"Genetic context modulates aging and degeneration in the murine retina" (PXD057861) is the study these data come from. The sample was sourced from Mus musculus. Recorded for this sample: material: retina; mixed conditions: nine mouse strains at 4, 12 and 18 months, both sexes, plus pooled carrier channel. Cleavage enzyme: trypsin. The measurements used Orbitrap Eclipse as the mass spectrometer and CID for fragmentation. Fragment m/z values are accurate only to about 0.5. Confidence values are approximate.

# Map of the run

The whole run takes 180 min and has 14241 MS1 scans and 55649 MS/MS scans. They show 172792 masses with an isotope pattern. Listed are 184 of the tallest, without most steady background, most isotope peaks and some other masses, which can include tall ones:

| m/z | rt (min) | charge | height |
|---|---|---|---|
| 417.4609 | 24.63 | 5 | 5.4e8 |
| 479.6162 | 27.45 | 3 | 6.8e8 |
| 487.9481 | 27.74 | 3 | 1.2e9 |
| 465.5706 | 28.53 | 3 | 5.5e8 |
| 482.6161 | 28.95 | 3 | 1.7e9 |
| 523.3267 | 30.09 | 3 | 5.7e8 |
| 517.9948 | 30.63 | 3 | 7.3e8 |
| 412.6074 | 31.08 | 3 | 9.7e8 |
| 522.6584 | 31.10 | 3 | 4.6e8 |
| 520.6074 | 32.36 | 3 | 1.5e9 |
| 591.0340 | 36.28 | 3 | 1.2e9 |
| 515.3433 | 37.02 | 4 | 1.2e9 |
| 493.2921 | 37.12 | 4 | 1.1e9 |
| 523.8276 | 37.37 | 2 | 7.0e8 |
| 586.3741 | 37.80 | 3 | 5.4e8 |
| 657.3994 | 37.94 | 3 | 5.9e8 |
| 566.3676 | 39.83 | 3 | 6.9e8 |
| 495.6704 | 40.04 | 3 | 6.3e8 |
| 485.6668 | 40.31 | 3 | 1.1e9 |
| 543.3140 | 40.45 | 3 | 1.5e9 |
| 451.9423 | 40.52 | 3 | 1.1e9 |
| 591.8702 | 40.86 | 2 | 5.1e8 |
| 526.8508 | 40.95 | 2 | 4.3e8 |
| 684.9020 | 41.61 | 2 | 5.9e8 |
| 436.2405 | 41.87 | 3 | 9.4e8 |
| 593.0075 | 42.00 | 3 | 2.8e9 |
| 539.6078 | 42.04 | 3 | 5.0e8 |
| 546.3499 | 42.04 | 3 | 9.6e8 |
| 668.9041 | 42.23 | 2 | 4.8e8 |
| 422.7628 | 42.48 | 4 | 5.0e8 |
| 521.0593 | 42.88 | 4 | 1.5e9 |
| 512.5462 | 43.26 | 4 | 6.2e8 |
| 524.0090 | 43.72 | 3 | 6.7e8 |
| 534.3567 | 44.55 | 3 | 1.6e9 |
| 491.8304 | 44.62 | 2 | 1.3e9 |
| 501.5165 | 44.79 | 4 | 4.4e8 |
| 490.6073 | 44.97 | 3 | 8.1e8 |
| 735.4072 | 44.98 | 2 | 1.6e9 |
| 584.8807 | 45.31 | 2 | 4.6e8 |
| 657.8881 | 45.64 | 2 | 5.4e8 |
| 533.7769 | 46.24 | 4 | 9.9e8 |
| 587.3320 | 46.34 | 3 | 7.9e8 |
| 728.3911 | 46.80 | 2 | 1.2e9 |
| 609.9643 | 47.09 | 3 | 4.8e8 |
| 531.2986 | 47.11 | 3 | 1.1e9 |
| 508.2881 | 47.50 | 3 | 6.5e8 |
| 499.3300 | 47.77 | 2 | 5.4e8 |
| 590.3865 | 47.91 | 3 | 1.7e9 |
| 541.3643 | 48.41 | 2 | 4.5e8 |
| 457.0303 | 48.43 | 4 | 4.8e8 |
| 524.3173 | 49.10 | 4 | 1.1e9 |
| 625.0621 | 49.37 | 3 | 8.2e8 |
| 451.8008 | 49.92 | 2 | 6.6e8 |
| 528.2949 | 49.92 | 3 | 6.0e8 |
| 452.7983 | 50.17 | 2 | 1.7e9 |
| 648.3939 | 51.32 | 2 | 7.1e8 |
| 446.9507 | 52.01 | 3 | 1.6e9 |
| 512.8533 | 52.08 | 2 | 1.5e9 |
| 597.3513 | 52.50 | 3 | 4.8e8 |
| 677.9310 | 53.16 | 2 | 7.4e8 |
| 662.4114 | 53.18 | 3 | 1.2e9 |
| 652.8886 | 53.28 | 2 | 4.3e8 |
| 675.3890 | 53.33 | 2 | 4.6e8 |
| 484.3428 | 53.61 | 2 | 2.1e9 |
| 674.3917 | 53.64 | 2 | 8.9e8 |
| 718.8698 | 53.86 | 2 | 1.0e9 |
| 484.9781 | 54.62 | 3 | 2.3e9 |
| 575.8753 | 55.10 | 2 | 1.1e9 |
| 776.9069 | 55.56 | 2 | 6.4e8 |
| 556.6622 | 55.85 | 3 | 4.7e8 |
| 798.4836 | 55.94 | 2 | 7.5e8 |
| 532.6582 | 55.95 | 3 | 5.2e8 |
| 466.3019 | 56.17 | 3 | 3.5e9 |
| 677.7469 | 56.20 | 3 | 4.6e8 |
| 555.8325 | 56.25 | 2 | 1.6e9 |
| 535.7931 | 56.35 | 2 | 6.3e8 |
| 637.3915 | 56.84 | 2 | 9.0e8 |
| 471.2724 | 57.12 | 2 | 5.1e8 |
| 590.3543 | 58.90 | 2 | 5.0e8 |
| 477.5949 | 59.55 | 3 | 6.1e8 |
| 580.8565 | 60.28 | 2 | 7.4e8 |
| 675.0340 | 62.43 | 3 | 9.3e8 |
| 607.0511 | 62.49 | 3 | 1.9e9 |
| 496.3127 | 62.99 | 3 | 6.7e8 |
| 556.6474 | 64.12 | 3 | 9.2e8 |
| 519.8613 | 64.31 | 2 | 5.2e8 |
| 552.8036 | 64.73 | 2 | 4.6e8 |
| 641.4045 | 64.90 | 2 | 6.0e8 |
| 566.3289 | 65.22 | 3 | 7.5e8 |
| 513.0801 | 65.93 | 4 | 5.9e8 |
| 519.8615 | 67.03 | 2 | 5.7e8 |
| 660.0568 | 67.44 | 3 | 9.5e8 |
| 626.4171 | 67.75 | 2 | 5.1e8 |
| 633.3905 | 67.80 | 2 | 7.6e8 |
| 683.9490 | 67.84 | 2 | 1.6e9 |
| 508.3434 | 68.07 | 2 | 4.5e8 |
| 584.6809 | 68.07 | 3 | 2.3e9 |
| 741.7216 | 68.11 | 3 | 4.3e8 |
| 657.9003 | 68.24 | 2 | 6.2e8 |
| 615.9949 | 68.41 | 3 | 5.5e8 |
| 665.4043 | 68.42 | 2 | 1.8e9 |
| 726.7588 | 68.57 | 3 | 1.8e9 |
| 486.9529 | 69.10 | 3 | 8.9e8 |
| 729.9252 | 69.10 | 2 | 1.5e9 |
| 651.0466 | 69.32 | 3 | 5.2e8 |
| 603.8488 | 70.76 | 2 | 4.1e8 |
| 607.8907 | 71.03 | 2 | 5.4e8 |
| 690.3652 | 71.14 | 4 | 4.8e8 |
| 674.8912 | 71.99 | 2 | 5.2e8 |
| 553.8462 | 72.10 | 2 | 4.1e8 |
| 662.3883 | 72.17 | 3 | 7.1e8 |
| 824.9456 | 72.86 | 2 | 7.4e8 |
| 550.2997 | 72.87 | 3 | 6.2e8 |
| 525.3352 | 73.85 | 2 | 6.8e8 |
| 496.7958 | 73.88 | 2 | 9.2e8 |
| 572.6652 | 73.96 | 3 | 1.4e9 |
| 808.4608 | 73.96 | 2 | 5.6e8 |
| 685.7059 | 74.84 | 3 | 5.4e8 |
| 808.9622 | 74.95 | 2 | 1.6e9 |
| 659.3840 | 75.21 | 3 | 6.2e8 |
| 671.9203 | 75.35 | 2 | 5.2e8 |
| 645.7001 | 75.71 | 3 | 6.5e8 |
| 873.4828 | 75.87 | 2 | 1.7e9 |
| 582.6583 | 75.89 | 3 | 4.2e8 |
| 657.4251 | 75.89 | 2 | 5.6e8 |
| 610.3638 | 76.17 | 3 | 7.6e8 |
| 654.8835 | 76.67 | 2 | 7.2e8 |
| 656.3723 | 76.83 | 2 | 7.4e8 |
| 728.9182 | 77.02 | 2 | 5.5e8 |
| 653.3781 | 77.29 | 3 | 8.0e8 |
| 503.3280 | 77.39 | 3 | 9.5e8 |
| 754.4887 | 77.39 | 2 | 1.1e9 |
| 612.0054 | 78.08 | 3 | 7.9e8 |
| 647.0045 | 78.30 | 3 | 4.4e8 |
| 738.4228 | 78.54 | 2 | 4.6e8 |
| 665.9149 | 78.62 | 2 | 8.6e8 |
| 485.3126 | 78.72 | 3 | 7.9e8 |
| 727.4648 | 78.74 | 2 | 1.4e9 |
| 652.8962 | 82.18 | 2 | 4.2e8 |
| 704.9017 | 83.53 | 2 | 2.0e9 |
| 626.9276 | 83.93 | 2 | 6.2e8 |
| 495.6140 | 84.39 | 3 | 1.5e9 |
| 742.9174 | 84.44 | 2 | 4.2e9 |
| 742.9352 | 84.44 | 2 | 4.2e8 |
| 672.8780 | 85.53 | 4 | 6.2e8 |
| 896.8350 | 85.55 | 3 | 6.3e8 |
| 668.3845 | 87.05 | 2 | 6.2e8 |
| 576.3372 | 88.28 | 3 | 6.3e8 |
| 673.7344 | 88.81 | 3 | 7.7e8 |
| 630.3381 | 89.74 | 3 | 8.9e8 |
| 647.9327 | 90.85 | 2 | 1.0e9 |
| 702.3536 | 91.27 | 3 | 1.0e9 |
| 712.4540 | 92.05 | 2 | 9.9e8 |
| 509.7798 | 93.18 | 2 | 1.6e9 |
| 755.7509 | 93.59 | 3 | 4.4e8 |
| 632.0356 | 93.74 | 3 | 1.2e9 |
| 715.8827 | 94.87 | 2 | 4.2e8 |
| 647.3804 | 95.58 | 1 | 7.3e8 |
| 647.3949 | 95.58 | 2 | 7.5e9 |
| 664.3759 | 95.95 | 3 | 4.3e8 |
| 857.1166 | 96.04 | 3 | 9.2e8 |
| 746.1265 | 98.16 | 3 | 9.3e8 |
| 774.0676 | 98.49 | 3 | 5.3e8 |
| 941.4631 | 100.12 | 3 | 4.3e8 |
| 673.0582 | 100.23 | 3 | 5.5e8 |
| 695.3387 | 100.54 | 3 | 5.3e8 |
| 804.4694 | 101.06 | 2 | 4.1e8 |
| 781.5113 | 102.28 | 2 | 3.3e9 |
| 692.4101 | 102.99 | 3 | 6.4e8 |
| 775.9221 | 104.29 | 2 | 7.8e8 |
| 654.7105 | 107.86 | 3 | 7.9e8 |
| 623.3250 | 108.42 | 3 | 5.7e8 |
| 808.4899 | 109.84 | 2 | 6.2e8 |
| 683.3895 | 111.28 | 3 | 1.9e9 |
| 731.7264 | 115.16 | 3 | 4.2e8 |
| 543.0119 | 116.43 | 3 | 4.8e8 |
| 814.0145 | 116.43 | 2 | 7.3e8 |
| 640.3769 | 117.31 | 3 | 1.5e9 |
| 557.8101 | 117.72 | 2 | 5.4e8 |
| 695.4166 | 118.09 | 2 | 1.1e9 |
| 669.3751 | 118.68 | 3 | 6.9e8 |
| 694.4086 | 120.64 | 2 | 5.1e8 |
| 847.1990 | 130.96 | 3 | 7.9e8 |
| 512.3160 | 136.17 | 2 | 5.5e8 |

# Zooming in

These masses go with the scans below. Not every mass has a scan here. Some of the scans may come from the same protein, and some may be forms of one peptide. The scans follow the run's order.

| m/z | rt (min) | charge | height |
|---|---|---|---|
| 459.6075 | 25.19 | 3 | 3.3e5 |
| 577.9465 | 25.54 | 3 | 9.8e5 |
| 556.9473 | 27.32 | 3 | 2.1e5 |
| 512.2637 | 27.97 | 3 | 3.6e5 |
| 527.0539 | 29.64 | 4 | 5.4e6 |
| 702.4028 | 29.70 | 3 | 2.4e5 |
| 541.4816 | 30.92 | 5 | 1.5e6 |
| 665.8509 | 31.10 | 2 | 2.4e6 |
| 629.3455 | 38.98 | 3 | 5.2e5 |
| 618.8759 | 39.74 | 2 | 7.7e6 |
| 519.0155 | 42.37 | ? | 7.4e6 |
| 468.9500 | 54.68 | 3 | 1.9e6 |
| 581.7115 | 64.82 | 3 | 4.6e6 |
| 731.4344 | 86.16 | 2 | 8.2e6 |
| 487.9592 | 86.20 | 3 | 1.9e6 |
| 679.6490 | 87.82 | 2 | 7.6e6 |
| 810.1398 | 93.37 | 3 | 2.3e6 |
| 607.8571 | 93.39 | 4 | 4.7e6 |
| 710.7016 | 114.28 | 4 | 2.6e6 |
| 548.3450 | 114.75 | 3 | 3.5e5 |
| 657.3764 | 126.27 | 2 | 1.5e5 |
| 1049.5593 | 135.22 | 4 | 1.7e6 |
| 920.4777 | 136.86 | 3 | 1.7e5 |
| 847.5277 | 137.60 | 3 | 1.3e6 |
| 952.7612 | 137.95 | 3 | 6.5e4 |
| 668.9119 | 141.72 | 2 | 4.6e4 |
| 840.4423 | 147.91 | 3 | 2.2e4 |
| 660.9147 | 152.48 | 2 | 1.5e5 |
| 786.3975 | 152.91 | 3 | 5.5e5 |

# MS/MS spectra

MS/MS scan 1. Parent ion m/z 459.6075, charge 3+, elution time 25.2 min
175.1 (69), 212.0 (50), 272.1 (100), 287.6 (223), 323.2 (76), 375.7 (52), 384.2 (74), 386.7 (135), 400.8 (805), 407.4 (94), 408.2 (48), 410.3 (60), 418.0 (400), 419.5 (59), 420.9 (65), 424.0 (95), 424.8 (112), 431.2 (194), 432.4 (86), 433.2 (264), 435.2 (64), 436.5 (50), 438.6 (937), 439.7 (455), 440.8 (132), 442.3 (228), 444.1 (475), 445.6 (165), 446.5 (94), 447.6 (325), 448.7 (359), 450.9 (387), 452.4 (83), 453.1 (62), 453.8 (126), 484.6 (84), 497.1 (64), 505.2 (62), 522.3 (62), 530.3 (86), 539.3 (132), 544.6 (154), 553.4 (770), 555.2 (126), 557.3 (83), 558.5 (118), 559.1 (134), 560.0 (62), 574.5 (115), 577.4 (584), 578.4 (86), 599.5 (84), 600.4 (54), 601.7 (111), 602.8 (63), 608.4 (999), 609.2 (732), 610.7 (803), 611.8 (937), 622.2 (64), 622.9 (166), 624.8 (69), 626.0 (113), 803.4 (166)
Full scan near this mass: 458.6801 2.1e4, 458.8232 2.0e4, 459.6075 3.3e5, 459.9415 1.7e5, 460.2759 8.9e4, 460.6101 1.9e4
Call: [+304.2071]-IRPEPAHPR, 0.95
From: Cell adhesion molecule 3 (Cadm3, Q99N28)
Annotated peaks:
y1	175.1
y2	272.1
y5	577.4
y7	803.4
b2	574.5
b2 2+	287.6
b4 2+	400.8
b7 2+	553.4
b8 2+	601.7
b2-NH3	557.3
precursor-H2O 3+	453.8
y5 iso1	578.4

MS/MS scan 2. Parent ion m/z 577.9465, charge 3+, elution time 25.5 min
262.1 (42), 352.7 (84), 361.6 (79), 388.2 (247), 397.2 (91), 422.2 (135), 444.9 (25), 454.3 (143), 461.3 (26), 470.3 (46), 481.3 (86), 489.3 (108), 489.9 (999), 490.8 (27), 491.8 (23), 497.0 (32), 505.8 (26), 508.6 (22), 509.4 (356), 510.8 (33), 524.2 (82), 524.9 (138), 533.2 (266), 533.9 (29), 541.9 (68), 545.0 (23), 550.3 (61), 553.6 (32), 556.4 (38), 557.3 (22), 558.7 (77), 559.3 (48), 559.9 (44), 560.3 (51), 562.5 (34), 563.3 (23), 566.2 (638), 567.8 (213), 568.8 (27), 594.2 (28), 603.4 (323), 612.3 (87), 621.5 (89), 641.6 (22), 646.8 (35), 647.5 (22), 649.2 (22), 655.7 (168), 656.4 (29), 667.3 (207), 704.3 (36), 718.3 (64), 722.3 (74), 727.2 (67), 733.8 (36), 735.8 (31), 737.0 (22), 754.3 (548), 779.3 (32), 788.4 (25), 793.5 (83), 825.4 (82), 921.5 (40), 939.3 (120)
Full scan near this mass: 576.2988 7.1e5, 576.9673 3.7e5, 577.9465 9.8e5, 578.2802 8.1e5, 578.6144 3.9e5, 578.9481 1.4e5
Call: [+304.2071]-SSAATANASSASC[+57.0215]SR, 0.99
From: Cytoskeleton-associated protein 4 (Ckap4, Q8BMK4)
Annotated peaks:
y2	262.1
y3	422.2
y4	509.4
y6	667.3
y7	754.3
y8	825.4
y9	939.3
y9 2+	470.3
y10 2+	505.8
y11 2+	556.4
b3	550.3
b4	621.5
b6	793.5
b6 2+	397.2
b7 2+	454.3
b8 2+	489.9
b9 2+	533.2
b11 2+	612.3
b12 2+	655.7
b13 2+	735.8
b10-H2O 2+	567.8
b11-H2O 2+ or b4-H2O	603.4

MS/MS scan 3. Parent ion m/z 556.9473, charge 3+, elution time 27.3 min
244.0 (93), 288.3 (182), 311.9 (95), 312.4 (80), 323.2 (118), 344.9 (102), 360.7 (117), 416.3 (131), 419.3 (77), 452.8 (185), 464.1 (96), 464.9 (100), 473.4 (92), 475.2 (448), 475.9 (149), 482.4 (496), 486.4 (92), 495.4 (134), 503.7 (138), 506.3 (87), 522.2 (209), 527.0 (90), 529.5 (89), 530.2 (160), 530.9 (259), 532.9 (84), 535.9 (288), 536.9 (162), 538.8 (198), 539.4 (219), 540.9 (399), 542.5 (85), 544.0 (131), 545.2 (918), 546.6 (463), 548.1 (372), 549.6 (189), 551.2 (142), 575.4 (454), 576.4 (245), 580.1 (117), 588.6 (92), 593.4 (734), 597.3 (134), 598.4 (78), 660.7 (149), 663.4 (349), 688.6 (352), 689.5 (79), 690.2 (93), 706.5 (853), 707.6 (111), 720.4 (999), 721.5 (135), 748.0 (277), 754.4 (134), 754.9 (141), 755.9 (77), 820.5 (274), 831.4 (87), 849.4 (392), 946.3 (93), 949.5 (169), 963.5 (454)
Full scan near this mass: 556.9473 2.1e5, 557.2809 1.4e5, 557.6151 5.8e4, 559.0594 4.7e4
Call: [+304.2071]-NSSINEGSTYHR, 0.99
From: Protein phosphatase 1 regulatory subunit 12A (Ppp1r12a, Q9DBR7)
Annotated peaks:
y2	312.4
y5	663.4
y6	720.4
y6 2+	360.7
y7	849.4
y8	963.5
y8 2+	482.4
b1	419.3
b2	506.3
b3	593.4
b4	706.5
b5	820.5
b6	949.5
b7 2+	503.7
b11 2+	748.0
y3 or b6 2+	475.2
precursor-H2O 3+	551.2
b4 iso1	707.6
y6 iso1	721.5

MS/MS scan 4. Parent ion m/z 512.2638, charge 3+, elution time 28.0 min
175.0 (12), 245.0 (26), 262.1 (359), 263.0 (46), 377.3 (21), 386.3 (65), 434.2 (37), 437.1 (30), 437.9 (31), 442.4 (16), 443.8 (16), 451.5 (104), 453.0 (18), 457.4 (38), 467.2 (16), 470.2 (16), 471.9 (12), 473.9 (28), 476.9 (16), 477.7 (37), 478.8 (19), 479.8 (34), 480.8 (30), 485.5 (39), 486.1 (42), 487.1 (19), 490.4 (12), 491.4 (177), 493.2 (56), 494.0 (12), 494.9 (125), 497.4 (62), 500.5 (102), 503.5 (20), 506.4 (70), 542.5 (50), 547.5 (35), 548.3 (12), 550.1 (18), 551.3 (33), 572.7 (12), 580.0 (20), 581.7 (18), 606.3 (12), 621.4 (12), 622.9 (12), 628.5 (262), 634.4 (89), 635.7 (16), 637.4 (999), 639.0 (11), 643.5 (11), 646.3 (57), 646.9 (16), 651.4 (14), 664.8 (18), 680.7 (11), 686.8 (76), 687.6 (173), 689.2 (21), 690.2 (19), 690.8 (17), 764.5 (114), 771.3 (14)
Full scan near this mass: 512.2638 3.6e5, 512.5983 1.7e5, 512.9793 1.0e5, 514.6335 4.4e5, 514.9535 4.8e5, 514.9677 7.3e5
Call: [+304.2071]-TAATDHSLGDSR, 0.99
From: Trans-Golgi network integral membrane protein 1 (Tgoln1, Q62313) (or a close relative)
Annotated peaks:
y2	262.1
y4	434.2
y5	547.5
y6	634.4
y7 2+	386.3
b5	764.5
b6 2+	451.5
b8 2+	551.3
b9 2+	580.0
b10 2+	637.4
b10-H2O 2+	628.5
y5 iso1	548.3

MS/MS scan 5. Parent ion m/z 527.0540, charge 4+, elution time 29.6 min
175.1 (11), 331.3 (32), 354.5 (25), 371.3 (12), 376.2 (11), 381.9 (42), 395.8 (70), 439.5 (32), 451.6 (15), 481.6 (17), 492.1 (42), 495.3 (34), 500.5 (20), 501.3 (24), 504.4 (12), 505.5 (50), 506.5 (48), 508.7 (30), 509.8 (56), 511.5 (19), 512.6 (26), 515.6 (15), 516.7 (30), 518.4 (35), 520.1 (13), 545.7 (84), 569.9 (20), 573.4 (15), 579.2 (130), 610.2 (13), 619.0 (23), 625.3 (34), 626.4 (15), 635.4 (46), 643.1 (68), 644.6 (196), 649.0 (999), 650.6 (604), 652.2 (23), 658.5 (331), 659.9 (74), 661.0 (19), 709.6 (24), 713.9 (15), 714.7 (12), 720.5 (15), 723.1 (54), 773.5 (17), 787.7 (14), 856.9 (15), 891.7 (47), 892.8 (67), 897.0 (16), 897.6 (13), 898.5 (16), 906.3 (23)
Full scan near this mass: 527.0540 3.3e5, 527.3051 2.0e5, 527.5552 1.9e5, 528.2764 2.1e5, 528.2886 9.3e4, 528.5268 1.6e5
Call: [+304.2071]-AEREPEASQK[+304.2071]PVR, 0.99
From: Protein 4.1 (Epb41, P48193)
Annotated peaks:
y6 2+	509.8
y7 2+	545.7
y9 2+	658.5
y10 2+	723.1
b2	505.5
b3 2+	331.3
b4 2+	395.8
b6 2+	508.7
b12 3+ or b3-NH3	644.6

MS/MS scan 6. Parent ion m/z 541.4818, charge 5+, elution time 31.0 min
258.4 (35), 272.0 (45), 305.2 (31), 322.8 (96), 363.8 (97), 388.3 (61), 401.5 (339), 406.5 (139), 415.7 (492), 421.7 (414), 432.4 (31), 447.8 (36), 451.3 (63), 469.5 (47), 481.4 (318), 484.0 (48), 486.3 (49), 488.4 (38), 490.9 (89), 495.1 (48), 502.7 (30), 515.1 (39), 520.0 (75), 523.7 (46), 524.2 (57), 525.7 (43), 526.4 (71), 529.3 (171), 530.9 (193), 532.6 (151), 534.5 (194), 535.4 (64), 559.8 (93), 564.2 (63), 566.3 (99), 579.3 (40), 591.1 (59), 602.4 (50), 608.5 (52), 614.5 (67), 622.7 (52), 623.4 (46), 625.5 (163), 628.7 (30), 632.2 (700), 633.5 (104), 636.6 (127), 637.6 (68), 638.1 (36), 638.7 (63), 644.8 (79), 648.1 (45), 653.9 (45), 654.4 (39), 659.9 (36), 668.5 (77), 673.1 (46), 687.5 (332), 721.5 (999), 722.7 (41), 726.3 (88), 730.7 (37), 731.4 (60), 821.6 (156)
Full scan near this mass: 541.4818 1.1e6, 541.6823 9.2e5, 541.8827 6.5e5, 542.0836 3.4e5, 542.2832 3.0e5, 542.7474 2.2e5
Call: [+304.2071]-THTGEK[+304.2071]PYAC[+57.0215]SHC[+57.0215]DK[+304.2071], 0.99
From: Transcriptional repressor CTCF (Ctcf, Q61164)
Annotated peaks:
y1	451.3
y2	566.3
y3	726.3
y3 2+	363.8
y9 2+	721.5
y9 3+	481.4
y10 3+	625.5
y12 3+	687.5
b1	406.5
b3 2+	322.8
b5 2+	415.7
b6 2+	632.2

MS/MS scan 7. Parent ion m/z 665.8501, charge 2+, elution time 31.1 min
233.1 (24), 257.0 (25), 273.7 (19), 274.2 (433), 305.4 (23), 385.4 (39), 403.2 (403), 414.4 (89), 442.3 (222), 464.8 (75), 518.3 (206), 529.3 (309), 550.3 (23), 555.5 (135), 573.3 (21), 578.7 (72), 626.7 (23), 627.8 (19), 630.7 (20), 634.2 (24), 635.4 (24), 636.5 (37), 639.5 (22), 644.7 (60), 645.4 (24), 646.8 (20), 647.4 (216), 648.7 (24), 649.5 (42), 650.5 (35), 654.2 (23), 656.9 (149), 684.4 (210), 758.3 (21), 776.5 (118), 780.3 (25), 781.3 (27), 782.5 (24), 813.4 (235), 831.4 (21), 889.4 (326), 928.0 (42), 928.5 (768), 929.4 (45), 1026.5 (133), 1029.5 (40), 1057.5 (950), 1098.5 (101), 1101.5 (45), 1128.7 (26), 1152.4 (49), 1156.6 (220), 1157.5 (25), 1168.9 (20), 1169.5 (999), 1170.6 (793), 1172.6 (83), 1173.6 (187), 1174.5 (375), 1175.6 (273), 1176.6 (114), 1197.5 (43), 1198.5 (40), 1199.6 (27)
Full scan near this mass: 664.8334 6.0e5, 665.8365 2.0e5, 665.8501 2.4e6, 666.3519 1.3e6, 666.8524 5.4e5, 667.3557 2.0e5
Call: [+304.2071]-HIEEDEVR, 0.99
From: Syntaxin-3 (Stx3, Q64704)
Annotated peaks:
y2	274.2
y3	403.2
y4	518.3
y5	647.4
y6	776.5
y7	889.4
b1	442.3
b2	555.5
b3	684.4
b4	813.4
b5	928.5
b6	1057.5
b6 2+	529.3
b7	1156.6
y6-H2O	758.3
a1	414.4
a6	1029.5
a7	1128.7
precursor-H2O 2+	656.9
b5 iso1	929.4
b7 iso1	1157.5

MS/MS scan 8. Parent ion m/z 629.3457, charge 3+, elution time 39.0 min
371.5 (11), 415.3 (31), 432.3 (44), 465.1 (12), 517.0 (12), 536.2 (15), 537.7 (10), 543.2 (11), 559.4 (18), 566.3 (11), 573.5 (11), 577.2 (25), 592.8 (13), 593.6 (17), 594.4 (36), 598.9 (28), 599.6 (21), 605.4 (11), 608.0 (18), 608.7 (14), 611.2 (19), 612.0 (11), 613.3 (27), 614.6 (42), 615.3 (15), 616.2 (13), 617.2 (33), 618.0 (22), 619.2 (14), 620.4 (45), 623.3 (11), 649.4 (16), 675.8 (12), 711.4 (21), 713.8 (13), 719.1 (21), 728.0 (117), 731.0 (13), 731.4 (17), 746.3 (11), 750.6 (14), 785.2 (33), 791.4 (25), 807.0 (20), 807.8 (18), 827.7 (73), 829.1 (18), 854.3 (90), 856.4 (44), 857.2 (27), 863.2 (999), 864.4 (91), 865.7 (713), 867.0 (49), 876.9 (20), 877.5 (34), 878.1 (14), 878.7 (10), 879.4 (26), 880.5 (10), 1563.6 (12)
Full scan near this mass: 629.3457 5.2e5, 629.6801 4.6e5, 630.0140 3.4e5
Call: [+304.2071]-C[+57.0215]ALTGQSK[+304.2071]PC[+57.0215]R, 0.90
From: Rab-3A-interacting protein (Rab3ip, Q68EF0)
Annotated peaks:
y3	432.3
y10 2+	711.4
b8 2+	728.0
b10 2+	856.4
y3-NH3	415.3
b8-H2O 2+	719.1

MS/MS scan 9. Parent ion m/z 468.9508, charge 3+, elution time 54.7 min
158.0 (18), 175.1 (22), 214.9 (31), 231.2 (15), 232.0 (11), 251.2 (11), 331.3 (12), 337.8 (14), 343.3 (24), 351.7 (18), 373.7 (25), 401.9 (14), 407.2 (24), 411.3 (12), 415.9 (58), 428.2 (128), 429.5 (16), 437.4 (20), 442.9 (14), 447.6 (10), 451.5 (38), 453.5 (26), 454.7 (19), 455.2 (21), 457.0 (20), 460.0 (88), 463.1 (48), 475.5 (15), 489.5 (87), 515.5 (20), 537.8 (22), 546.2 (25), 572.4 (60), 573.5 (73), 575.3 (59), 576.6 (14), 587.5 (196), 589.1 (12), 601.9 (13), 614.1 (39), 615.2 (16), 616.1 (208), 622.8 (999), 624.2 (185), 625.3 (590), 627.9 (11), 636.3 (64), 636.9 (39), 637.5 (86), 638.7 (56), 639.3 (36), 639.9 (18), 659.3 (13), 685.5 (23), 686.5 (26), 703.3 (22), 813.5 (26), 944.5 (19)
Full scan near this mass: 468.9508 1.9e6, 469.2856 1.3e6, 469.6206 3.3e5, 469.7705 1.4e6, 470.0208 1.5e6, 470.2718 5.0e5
Call: [+304.2071]-RAGLQFPVGR, 0.99
From: Histone H2AX (H2ax, P27661) (or a close relative)
Annotated peaks:
y1	175.1
y4	428.2
y5	575.3
y6	703.3
b5 2+	415.9
b6 2+	489.5
b7 2+	537.8
b8 2+	587.5
b9 2+	616.1
b3-NH3	572.4
b4-NH3	685.5
b5-NH3	813.5
precursor-H2O 3+	463.1

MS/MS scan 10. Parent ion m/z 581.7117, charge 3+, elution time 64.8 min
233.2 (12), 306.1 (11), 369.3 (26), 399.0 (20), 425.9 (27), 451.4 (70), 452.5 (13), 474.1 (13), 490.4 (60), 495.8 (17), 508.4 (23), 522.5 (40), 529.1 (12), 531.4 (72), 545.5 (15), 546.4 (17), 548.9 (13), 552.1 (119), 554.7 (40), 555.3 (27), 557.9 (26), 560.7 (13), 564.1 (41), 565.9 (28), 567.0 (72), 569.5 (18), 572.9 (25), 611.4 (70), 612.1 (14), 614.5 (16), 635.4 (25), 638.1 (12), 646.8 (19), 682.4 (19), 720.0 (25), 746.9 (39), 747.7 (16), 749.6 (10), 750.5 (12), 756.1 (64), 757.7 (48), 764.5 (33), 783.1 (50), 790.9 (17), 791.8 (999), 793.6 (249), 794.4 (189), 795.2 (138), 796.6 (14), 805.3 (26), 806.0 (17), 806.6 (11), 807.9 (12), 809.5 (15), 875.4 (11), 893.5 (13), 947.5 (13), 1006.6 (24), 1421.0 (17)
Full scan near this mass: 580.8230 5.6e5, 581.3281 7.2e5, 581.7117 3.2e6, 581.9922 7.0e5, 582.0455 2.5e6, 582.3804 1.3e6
Call: [+304.2071]-LK[+304.2071]EELAK[+304.2071], 0.90
From: Rab-3A-interacting protein (Rab3ip, Q68EF0)
Annotated peaks:
y1	451.4
y2	522.5
y3	635.4
y4	764.5
b2 2+	425.9
b3 2+	490.4
b5 2+	611.4
y1 iso1	452.5

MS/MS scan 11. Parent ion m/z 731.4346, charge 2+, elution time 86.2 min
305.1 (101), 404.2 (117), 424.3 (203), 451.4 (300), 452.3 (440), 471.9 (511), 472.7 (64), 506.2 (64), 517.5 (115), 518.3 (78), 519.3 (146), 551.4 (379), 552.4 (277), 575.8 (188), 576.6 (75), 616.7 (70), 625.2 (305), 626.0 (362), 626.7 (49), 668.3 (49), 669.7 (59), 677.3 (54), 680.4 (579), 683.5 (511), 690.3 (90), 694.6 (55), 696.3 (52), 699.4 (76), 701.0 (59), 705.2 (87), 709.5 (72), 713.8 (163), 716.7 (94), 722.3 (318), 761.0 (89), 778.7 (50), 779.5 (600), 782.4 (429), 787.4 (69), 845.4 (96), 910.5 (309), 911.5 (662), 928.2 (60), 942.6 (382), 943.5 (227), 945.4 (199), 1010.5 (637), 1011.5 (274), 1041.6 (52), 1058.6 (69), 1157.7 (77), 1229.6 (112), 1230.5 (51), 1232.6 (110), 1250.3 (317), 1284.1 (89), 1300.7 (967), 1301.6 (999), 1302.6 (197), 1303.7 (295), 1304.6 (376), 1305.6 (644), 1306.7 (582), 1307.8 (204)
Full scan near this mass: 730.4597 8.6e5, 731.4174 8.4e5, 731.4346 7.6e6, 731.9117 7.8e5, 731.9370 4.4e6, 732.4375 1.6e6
Call: [+304.2071]-FVEVMTK[+304.2071], 0.99
From: Syntaxin-3 (Stx3, Q64704)
Annotated peaks:
y1	451.4
y3	683.5
y4	782.4
y5	911.5
y6	1010.5
b1	452.3
b2	551.4
b3	680.4
b4	779.5
b5	910.5
a1	424.3
precursor-H2O 2+	722.3
y6 iso1	1011.5

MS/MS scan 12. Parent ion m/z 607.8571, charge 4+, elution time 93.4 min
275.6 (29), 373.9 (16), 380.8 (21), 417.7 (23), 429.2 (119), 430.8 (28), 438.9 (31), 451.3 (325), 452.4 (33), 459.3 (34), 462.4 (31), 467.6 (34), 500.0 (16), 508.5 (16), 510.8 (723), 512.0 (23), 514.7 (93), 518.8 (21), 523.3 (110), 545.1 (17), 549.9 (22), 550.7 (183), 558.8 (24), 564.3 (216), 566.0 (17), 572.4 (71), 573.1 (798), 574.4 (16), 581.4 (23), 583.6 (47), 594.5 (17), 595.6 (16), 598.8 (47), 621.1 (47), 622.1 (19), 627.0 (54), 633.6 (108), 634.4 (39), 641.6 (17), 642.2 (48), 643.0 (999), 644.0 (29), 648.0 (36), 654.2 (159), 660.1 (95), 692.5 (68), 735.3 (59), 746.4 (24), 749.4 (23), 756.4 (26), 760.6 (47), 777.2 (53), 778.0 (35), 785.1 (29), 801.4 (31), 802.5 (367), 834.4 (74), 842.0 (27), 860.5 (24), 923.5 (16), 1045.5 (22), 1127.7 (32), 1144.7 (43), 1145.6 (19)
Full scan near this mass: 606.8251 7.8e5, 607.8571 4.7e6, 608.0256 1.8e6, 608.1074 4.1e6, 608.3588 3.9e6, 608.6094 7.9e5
Call: [+304.2071]-TLNINGQVPTGDGPPLVK[+304.2071], 0.99
From: Protein 4.1 (Epb41, P48193)
Annotated peaks:
y1	451.3
y2	550.7
y4	760.6
y10 2+	643.0
y11 2+	692.5
y13 2+	785.1
y14 2+	842.0
b3	633.6
b5	860.5
b7 2+	523.3
b8	1144.7
b8 2+	573.1
b8-NH3	1127.7
y1 iso1	452.4
b8 iso1	1145.6

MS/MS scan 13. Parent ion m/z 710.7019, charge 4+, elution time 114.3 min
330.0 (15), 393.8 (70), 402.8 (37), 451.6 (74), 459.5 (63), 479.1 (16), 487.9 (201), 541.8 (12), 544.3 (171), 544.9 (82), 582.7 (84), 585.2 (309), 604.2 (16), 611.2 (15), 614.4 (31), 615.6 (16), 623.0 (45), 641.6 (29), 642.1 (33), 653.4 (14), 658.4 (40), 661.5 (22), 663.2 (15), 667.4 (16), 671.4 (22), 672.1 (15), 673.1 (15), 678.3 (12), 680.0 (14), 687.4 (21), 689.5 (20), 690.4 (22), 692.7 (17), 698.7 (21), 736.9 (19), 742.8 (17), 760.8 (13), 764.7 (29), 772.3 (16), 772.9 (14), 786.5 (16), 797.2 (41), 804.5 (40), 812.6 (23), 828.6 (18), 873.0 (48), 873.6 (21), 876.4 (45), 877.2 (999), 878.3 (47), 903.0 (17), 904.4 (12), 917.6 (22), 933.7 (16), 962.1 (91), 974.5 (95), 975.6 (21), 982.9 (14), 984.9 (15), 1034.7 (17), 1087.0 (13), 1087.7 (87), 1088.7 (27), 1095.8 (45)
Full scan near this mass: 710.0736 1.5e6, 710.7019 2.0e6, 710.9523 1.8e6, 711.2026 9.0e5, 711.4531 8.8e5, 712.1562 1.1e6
Call: [+304.2071]-SLVTVLGIPQK[+304.2071]PIITGYK[+304.2071], 0.99
From: Cell adhesion molecule 3 (Cadm3, Q99N28)
Annotated peaks:
y2	614.4
y3	671.4
y7	1095.8
y8 2+	764.7
y10 2+	877.2
y10 3+	585.2
y12 2+	962.1
b5	804.5
b6	917.6
b7	974.5
b7 2+	487.9
b8	1087.7
b8 2+	544.3
b11 2+	873.0
b4-H2O	687.4
y2 iso1	615.6
b7 iso1	975.6
b8 iso1	1088.7

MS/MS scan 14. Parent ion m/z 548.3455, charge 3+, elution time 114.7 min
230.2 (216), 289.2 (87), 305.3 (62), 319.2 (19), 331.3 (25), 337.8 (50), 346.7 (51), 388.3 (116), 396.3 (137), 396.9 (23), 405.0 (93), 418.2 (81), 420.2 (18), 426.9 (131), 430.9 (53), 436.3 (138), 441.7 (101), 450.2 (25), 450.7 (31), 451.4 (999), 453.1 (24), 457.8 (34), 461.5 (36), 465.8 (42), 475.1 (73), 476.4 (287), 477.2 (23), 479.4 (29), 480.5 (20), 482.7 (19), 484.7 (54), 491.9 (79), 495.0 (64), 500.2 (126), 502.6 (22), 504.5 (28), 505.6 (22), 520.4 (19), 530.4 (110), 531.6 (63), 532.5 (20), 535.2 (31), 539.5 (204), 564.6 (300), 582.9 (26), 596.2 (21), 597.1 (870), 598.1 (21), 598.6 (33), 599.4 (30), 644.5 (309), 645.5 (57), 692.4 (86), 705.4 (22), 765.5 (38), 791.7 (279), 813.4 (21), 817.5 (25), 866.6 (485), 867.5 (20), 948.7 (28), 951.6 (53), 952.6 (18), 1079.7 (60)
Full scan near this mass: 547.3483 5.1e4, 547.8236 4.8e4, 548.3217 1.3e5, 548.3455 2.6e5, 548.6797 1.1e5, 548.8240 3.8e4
Call: [+304.2071]-ILIFC[+57.0215]QLK[+304.2071], 0.99
From: B-TFIID TATA-box binding protein associated factor 1 (Btaf1, E9QAE3)
Annotated peaks:
y1	451.4
y2	564.6
y3	692.4
y4 2+	426.9
y5 2+	500.2
b3	644.5
b4	791.7
b4 2+	396.3
b5	951.6
b5 2+	476.4
b6	1079.7
b7 2+	597.1
b3 iso1	645.5
b5 iso1	952.6

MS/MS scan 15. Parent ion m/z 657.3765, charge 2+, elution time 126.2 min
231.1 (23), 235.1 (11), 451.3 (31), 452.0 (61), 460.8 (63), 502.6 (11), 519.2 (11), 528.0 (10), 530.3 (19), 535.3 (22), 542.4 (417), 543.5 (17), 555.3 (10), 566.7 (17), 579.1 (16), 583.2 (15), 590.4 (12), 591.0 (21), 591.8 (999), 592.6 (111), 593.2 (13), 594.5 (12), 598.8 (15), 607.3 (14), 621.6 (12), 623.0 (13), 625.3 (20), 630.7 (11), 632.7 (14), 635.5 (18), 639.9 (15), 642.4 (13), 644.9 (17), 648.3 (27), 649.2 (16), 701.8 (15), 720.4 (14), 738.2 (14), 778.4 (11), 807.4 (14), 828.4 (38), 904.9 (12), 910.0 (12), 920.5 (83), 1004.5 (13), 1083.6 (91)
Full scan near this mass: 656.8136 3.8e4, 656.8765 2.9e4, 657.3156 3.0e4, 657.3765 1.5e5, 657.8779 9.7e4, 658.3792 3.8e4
Call: [+304.2071]-LC[+57.0215]AASLYVL, 0.85; anything else, 0.15
From: Mitochondrial fission process protein 1 (Mtfp1, Q9CRB8)
Annotated peaks:
y2	231.1
b6	920.5
b7	1083.6

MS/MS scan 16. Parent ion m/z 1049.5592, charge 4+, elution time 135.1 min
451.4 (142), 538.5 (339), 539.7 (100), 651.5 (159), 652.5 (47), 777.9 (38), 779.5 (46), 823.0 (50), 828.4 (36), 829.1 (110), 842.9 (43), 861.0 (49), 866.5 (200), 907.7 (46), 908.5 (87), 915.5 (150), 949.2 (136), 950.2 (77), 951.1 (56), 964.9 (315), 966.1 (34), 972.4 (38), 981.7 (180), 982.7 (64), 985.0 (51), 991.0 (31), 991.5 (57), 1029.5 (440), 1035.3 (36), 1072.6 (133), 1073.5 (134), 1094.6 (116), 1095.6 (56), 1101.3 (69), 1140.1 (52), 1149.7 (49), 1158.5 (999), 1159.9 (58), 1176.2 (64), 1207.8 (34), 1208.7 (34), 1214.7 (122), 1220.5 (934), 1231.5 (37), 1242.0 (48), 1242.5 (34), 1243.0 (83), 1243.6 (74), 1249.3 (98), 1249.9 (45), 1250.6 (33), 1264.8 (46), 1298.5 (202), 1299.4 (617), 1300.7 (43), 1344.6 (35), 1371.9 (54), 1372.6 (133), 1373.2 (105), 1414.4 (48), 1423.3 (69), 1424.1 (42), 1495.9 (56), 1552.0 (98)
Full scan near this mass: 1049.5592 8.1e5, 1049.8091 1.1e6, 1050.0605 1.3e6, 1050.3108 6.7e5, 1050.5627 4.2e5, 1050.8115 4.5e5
Call: [+304.2071]-K[+304.2071]TTDEELEEMLESGNPAIFTSGIIDSQISK[+304.2071], 0.99
From: Syntaxin-3 (Stx3, Q64704)
Annotated peaks:
y1	451.4
y2	538.5
y3	651.5
y4	779.5
y5	866.5
y6	981.7
y7	1094.6
y8	1207.8
y9	1264.8
b11 2+	964.9
b12 2+	1029.5
b13 2+	1072.6
b14 2+	1101.3
b15 2+	1158.5
b17 2+	1242.5
b18 2+	1298.5
b19 2+	1372.6
y2 iso1	539.7
y3 iso1	652.5
y6 iso1	982.7
y7 iso1	1095.6

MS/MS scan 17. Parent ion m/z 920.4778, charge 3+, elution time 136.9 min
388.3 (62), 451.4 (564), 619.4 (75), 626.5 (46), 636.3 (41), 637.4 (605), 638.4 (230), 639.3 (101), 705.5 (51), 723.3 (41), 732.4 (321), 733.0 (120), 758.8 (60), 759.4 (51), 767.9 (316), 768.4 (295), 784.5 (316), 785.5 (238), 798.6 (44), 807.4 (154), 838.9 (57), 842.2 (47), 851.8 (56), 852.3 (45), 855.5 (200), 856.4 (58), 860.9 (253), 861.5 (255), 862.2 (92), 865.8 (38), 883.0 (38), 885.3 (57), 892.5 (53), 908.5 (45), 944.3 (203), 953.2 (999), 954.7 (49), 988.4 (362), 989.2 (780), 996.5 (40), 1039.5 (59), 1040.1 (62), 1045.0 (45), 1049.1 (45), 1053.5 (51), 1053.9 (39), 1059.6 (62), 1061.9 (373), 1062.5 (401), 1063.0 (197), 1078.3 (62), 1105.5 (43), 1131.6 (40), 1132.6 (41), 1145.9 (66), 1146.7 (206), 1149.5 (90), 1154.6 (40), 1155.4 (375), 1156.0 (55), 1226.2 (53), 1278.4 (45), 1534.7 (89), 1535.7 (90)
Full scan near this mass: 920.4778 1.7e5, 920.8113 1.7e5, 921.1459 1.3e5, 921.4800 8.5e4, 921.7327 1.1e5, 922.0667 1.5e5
Call: [+304.2071]-TLADEDEAEQGAWLAAFWK[+304.2071], 0.99
From: RNA cytidine acetyltransferase (Nat10, Q8K224)
Annotated peaks:
y1	451.4
y2	637.4
y3	784.5
y4	855.5
y6	1039.5
b4	705.5
b7	1078.3
b8	1149.5
b11 2+	732.4
b12	1534.7
b12 2+	767.9
b13 2+	860.9
b15 2+	953.2
b16 2+	988.4
b17 2+	1062.5
b18 2+	1155.4
y2-H2O	619.4
b8-H2O	1131.6
y2 iso1	638.4
y4 iso1	856.4
b12 iso1	1535.7

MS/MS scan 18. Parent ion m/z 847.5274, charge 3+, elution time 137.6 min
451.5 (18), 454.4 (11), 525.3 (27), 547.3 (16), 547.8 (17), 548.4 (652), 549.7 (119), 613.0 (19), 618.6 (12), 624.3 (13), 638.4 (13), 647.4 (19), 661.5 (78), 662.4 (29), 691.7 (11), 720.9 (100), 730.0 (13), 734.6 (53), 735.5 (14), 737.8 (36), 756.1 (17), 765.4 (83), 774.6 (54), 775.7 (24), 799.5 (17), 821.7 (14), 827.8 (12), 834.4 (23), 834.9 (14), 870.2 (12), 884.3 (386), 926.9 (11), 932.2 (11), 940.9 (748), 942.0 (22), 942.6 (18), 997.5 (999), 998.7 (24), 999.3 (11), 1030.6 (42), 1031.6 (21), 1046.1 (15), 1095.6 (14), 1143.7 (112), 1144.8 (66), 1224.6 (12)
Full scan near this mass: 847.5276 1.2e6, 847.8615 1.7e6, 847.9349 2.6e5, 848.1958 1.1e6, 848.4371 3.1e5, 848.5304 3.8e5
Call: [+304.2071]-VTIAQGGVLPN[+0.9840]IQAVLLPK[+304.2071], 0.60; [+304.2071]-VTIAQGGVLPNIQ[+0.9840]AVLLPK[+304.2071], 0.20; [+304.2071]-VTIAQ[+0.9840]GGVLPNIQAVLLPK[+304.2071], 0.15
From: Histone H2AX (H2ax, P27661) (or a close relative)
Annotated peaks, taking the likeliest candidate:
y2	548.4
y3	661.5
y4	774.6
b8	1030.6
b9	1143.7
b15 2+	884.3
b16 2+	940.9
b17 2+	997.5
y3 iso1	662.4
y4 iso1	775.7
b8 iso1	1031.6
b9 iso1	1144.8

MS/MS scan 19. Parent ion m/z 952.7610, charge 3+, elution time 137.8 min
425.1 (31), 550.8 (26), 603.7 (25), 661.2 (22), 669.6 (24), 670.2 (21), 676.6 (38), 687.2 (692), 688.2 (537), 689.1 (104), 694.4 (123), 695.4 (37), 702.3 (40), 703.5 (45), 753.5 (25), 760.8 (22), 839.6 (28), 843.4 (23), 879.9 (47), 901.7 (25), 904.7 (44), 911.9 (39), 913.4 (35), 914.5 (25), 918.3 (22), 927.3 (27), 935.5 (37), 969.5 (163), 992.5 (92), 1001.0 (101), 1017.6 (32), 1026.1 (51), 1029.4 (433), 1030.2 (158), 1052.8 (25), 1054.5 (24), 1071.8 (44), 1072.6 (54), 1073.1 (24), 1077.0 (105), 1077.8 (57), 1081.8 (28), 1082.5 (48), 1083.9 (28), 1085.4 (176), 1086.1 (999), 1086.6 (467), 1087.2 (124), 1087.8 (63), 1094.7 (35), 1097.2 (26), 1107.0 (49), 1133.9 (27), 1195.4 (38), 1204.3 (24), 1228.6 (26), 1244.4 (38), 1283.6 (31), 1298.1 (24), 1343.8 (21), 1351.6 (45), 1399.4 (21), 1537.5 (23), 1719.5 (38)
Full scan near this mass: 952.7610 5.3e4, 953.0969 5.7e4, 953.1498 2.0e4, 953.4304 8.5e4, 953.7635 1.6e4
Call: [+304.2071]-FSYPDPSQWTDEELGIPPDDED, 0.60; anything else, 0.40
From: NADH dehydrogenase [ubiquinone] 1 beta subcomplex subunit 2, mitochondrial (Ndufb2, Q9CPU2), if the peptide is right
Annotated peaks:
y6	687.2
y11	1228.6
b3	702.3
b15 2+	1029.4
b16 2+	1085.4
b16-H2O 2+ or b16-NH3 2+	1077.0

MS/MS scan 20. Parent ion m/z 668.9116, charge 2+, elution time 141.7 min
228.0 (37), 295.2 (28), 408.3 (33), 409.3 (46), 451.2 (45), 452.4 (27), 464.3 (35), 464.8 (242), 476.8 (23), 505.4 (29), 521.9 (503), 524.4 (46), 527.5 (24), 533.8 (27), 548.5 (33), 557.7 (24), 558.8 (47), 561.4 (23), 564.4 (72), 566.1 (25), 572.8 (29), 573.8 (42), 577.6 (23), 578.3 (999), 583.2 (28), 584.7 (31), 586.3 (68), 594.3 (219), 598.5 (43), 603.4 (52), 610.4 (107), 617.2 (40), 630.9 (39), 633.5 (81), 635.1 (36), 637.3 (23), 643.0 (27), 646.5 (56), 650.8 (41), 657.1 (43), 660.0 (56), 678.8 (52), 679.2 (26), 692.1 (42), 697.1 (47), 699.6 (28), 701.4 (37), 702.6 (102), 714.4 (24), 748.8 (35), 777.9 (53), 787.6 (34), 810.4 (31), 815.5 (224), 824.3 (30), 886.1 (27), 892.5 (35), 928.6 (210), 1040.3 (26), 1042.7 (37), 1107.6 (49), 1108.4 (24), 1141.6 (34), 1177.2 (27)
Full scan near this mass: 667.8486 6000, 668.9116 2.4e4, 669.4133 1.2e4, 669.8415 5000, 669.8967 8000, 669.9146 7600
Call: [+304.2071]-VANILINLY, 0.99
From: Complex I assembly factor ACAD9, mitochondrial (Acad9, Q8JZN5)
Annotated peaks:
y2	295.2
y3	409.3
b4	702.6
b5	815.5
b6	928.6
b7	1042.7
a3	561.4
precursor-H2O 2+	660.0

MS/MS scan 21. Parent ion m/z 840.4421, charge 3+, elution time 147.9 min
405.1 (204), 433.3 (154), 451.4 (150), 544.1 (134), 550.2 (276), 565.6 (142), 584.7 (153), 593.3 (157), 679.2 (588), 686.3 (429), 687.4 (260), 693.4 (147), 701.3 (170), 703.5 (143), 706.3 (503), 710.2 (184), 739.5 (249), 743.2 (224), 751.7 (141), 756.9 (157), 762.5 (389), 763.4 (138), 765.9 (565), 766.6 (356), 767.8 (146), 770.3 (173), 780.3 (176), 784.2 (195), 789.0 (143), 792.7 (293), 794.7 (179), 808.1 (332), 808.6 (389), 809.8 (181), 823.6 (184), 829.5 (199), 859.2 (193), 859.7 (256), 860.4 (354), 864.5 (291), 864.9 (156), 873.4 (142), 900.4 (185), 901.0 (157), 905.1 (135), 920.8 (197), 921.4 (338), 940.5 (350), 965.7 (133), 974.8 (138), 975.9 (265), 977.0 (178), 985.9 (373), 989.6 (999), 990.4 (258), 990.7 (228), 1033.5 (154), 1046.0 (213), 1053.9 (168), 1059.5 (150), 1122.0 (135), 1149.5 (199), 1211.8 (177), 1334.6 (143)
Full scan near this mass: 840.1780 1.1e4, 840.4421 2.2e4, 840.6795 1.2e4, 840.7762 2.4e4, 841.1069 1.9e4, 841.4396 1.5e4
Call: [+304.2071]-VDNELNPVWNEILEFDLR, 0.90
From: Myoferlin (Myof, Q69ZN7)
Annotated peaks:
y4	550.2
y5	679.2
y6	792.7
y10	1334.6
y12 2+	765.9
b4	762.5
b6	989.6
b9 2+	686.3
b11 2+	808.1
b12 2+	864.5
b13 2+	921.4
b14 2+	985.9
b15 2+	1059.5
b4 iso1	763.4

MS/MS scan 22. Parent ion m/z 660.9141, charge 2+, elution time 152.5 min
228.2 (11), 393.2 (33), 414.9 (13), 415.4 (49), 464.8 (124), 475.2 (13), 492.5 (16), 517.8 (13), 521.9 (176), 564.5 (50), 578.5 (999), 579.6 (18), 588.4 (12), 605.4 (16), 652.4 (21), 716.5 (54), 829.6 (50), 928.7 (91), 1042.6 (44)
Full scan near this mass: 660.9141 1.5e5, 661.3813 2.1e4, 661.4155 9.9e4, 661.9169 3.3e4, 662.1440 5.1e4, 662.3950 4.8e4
Call: [+304.2071]-VQAILVNIF, 0.90
From: Succinate--CoA ligase [ADP-forming] subunit beta, mitochondrial (Sucla2, Q9Z2I9)
Annotated peaks:
y3	393.2
y5	605.4
b4	716.5
b5	829.6
b6	928.7
b7	1042.6
y5-NH3	588.4

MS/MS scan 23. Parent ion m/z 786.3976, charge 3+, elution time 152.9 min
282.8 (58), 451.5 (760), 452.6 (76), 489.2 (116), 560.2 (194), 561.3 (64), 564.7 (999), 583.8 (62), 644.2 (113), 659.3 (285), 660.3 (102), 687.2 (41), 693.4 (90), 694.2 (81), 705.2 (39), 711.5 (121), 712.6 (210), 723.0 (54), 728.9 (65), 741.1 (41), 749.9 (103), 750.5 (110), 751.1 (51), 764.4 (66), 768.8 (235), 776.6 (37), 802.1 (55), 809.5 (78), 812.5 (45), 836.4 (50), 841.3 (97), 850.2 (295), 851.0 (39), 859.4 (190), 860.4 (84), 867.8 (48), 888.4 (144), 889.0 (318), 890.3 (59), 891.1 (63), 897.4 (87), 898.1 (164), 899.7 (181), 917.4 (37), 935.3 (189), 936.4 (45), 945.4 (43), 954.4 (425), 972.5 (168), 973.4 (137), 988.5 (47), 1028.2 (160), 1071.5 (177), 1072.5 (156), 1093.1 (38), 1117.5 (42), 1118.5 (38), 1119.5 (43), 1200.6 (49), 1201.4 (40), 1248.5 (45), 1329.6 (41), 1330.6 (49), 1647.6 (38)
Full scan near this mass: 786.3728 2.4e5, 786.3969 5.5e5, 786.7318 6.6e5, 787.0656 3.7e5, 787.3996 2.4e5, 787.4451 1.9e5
Call: [+42.0106]-MEGEAVEAIVEESETFIK[+304.2071], 0.99
From: Transcriptional repressor CTCF (Ctcf, Q61164)
Annotated peaks:
y1	451.5
y2 2+	282.8
y3	711.5
y4	812.5
y8 2+	644.2
y9 2+	693.4
y10 2+	749.9
y12 2+	850.2
y13 2+	899.7
y14 2+	935.3
y16 2+	1028.2
b4	489.2
b5	560.2
b6	659.3
b8	859.4
b9	972.5
b10	1071.5
b11	1200.6
b12	1329.6
b16 2+	897.4
b17 2+	954.4
y10-H2O 2+	741.1
y11-H2O 2+	776.6
b14-H2O 2+	764.4
b16-H2O 2+	888.4
y1 iso1	452.6
b5 iso1	561.3
b6 iso1	660.3
b8 iso1	860.4
b11 iso1	1201.4

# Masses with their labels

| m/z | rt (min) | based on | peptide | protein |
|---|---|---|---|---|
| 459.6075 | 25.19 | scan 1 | [+304.2071]-IRPEPAHPR | Cadm3 |
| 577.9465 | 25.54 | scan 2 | [+304.2071]-SSAATANASSASC[+57.0215]SR | Ckap4 |
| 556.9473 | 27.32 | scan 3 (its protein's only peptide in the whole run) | [+304.2071]-NSSINEGSTYHR | Ppp1r12a (rests on one peptide) |
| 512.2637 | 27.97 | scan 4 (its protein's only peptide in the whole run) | [+304.2071]-TAATDHSLGDSR | Tgoln1 (or a close relative) (rests on one peptide) |
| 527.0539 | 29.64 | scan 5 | [+304.2071]-AEREPEASQK[+304.2071]PVR | Epb41 |
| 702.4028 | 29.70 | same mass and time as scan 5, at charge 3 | [+304.2071]-AEREPEASQK[+304.2071]PVR | Epb41 |
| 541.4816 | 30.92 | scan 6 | [+304.2071]-THTGEK[+304.2071]PYAC[+57.0215]SHC[+57.0215]DK[+304.2071] | Ctcf |
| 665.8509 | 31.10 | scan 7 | [+304.2071]-HIEEDEVR | Stx3 |
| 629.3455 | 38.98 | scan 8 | [+304.2071]-C[+57.0215]ALTGQSK[+304.2071]PC[+57.0215]R | Rab3ip |
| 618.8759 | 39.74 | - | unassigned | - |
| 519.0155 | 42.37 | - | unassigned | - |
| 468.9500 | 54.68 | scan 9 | [+304.2071]-RAGLQFPVGR | H2ax (or a close relative) |
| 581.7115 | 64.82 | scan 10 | [+304.2071]-LK[+304.2071]EELAK[+304.2071] | Rab3ip |
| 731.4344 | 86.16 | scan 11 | [+304.2071]-FVEVMTK[+304.2071] | Stx3 |
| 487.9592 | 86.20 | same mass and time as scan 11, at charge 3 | [+304.2071]-FVEVMTK[+304.2071] | Stx3 |
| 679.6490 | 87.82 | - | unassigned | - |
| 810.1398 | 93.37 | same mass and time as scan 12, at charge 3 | [+304.2071]-TLNINGQVPTGDGPPLVK[+304.2071] | Epb41 |
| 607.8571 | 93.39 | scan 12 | [+304.2071]-TLNINGQVPTGDGPPLVK[+304.2071] | Epb41 |
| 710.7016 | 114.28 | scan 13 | [+304.2071]-SLVTVLGIPQK[+304.2071]PIITGYK[+304.2071] | Cadm3 |
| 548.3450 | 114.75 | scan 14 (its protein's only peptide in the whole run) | [+304.2071]-ILIFC[+57.0215]QLK[+304.2071] | Btaf1 (rests on one peptide) |
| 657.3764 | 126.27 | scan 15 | [+304.2071]-LC[+57.0215]AASLYVL | Mtfp1 |
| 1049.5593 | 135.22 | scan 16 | [+304.2071]-K[+304.2071]TTDEELEEMLESGNPAIFTSGIIDSQISK[+304.2071] | Stx3 |
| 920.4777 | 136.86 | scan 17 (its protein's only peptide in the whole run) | [+304.2071]-TLADEDEAEQGAWLAAFWK[+304.2071] | Nat10 (rests on one peptide) |
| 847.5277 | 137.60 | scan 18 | [+304.2071]-VTIAQGGVLPN[+0.9840]IQAVLLPK[+304.2071] (site uncertain) | H2ax (or a close relative) |
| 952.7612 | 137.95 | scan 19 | [+304.2071]-FSYPDPSQWTDEELGIPPDDED (uncertain) | Ndufb2, if the peptide is right |
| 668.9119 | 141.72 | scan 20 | [+304.2071]-VANILINLY | Acad9 |
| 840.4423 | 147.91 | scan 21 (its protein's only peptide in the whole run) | [+304.2071]-VDNELNPVWNEILEFDLR | Myof (rests on one peptide) |
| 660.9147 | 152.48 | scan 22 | [+304.2071]-VQAILVNIF | Sucla2 |
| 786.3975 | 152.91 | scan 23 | [+42.0106]-MEGEAVEAIVEESETFIK[+304.2071] | Ctcf |

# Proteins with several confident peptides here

- Scans 1 and 13: 2 peptides of Cell adhesion molecule 3 (Cadm3, Q99N28). These scans cover residues 120-137 and 235-243 of its 396 residues.
- Scans 5 and 12: 2 peptides of Protein 4.1 (Epb41, P48193). These scans cover residues 194-206 and 710-727 of its 858 residues.
- Scans 6 and 23: 2 peptides of Transcriptional repressor CTCF (Ctcf, Q61164). These scans cover residues 1-18 and 516-530 of its 736 residues.
- Scans 7, 11 and 16: 3 peptides of Syntaxin-3 (Stx3, Q64704). These scans cover residues 101-108, 127-133 and 159-188 of its 289 residues.
- Scans 8 and 10: 2 peptides of Rab-3A-interacting protein (Rab3ip, Q68EF0). These scans cover residues 161-167 and 347-357 of its 428 residues.
- Scans 9 and 18: 2 peptides of Histone H2AX (H2ax, P27661). These scans cover residues 21-30 and 101-119 of its 143 residues. Each could also come from a close relative.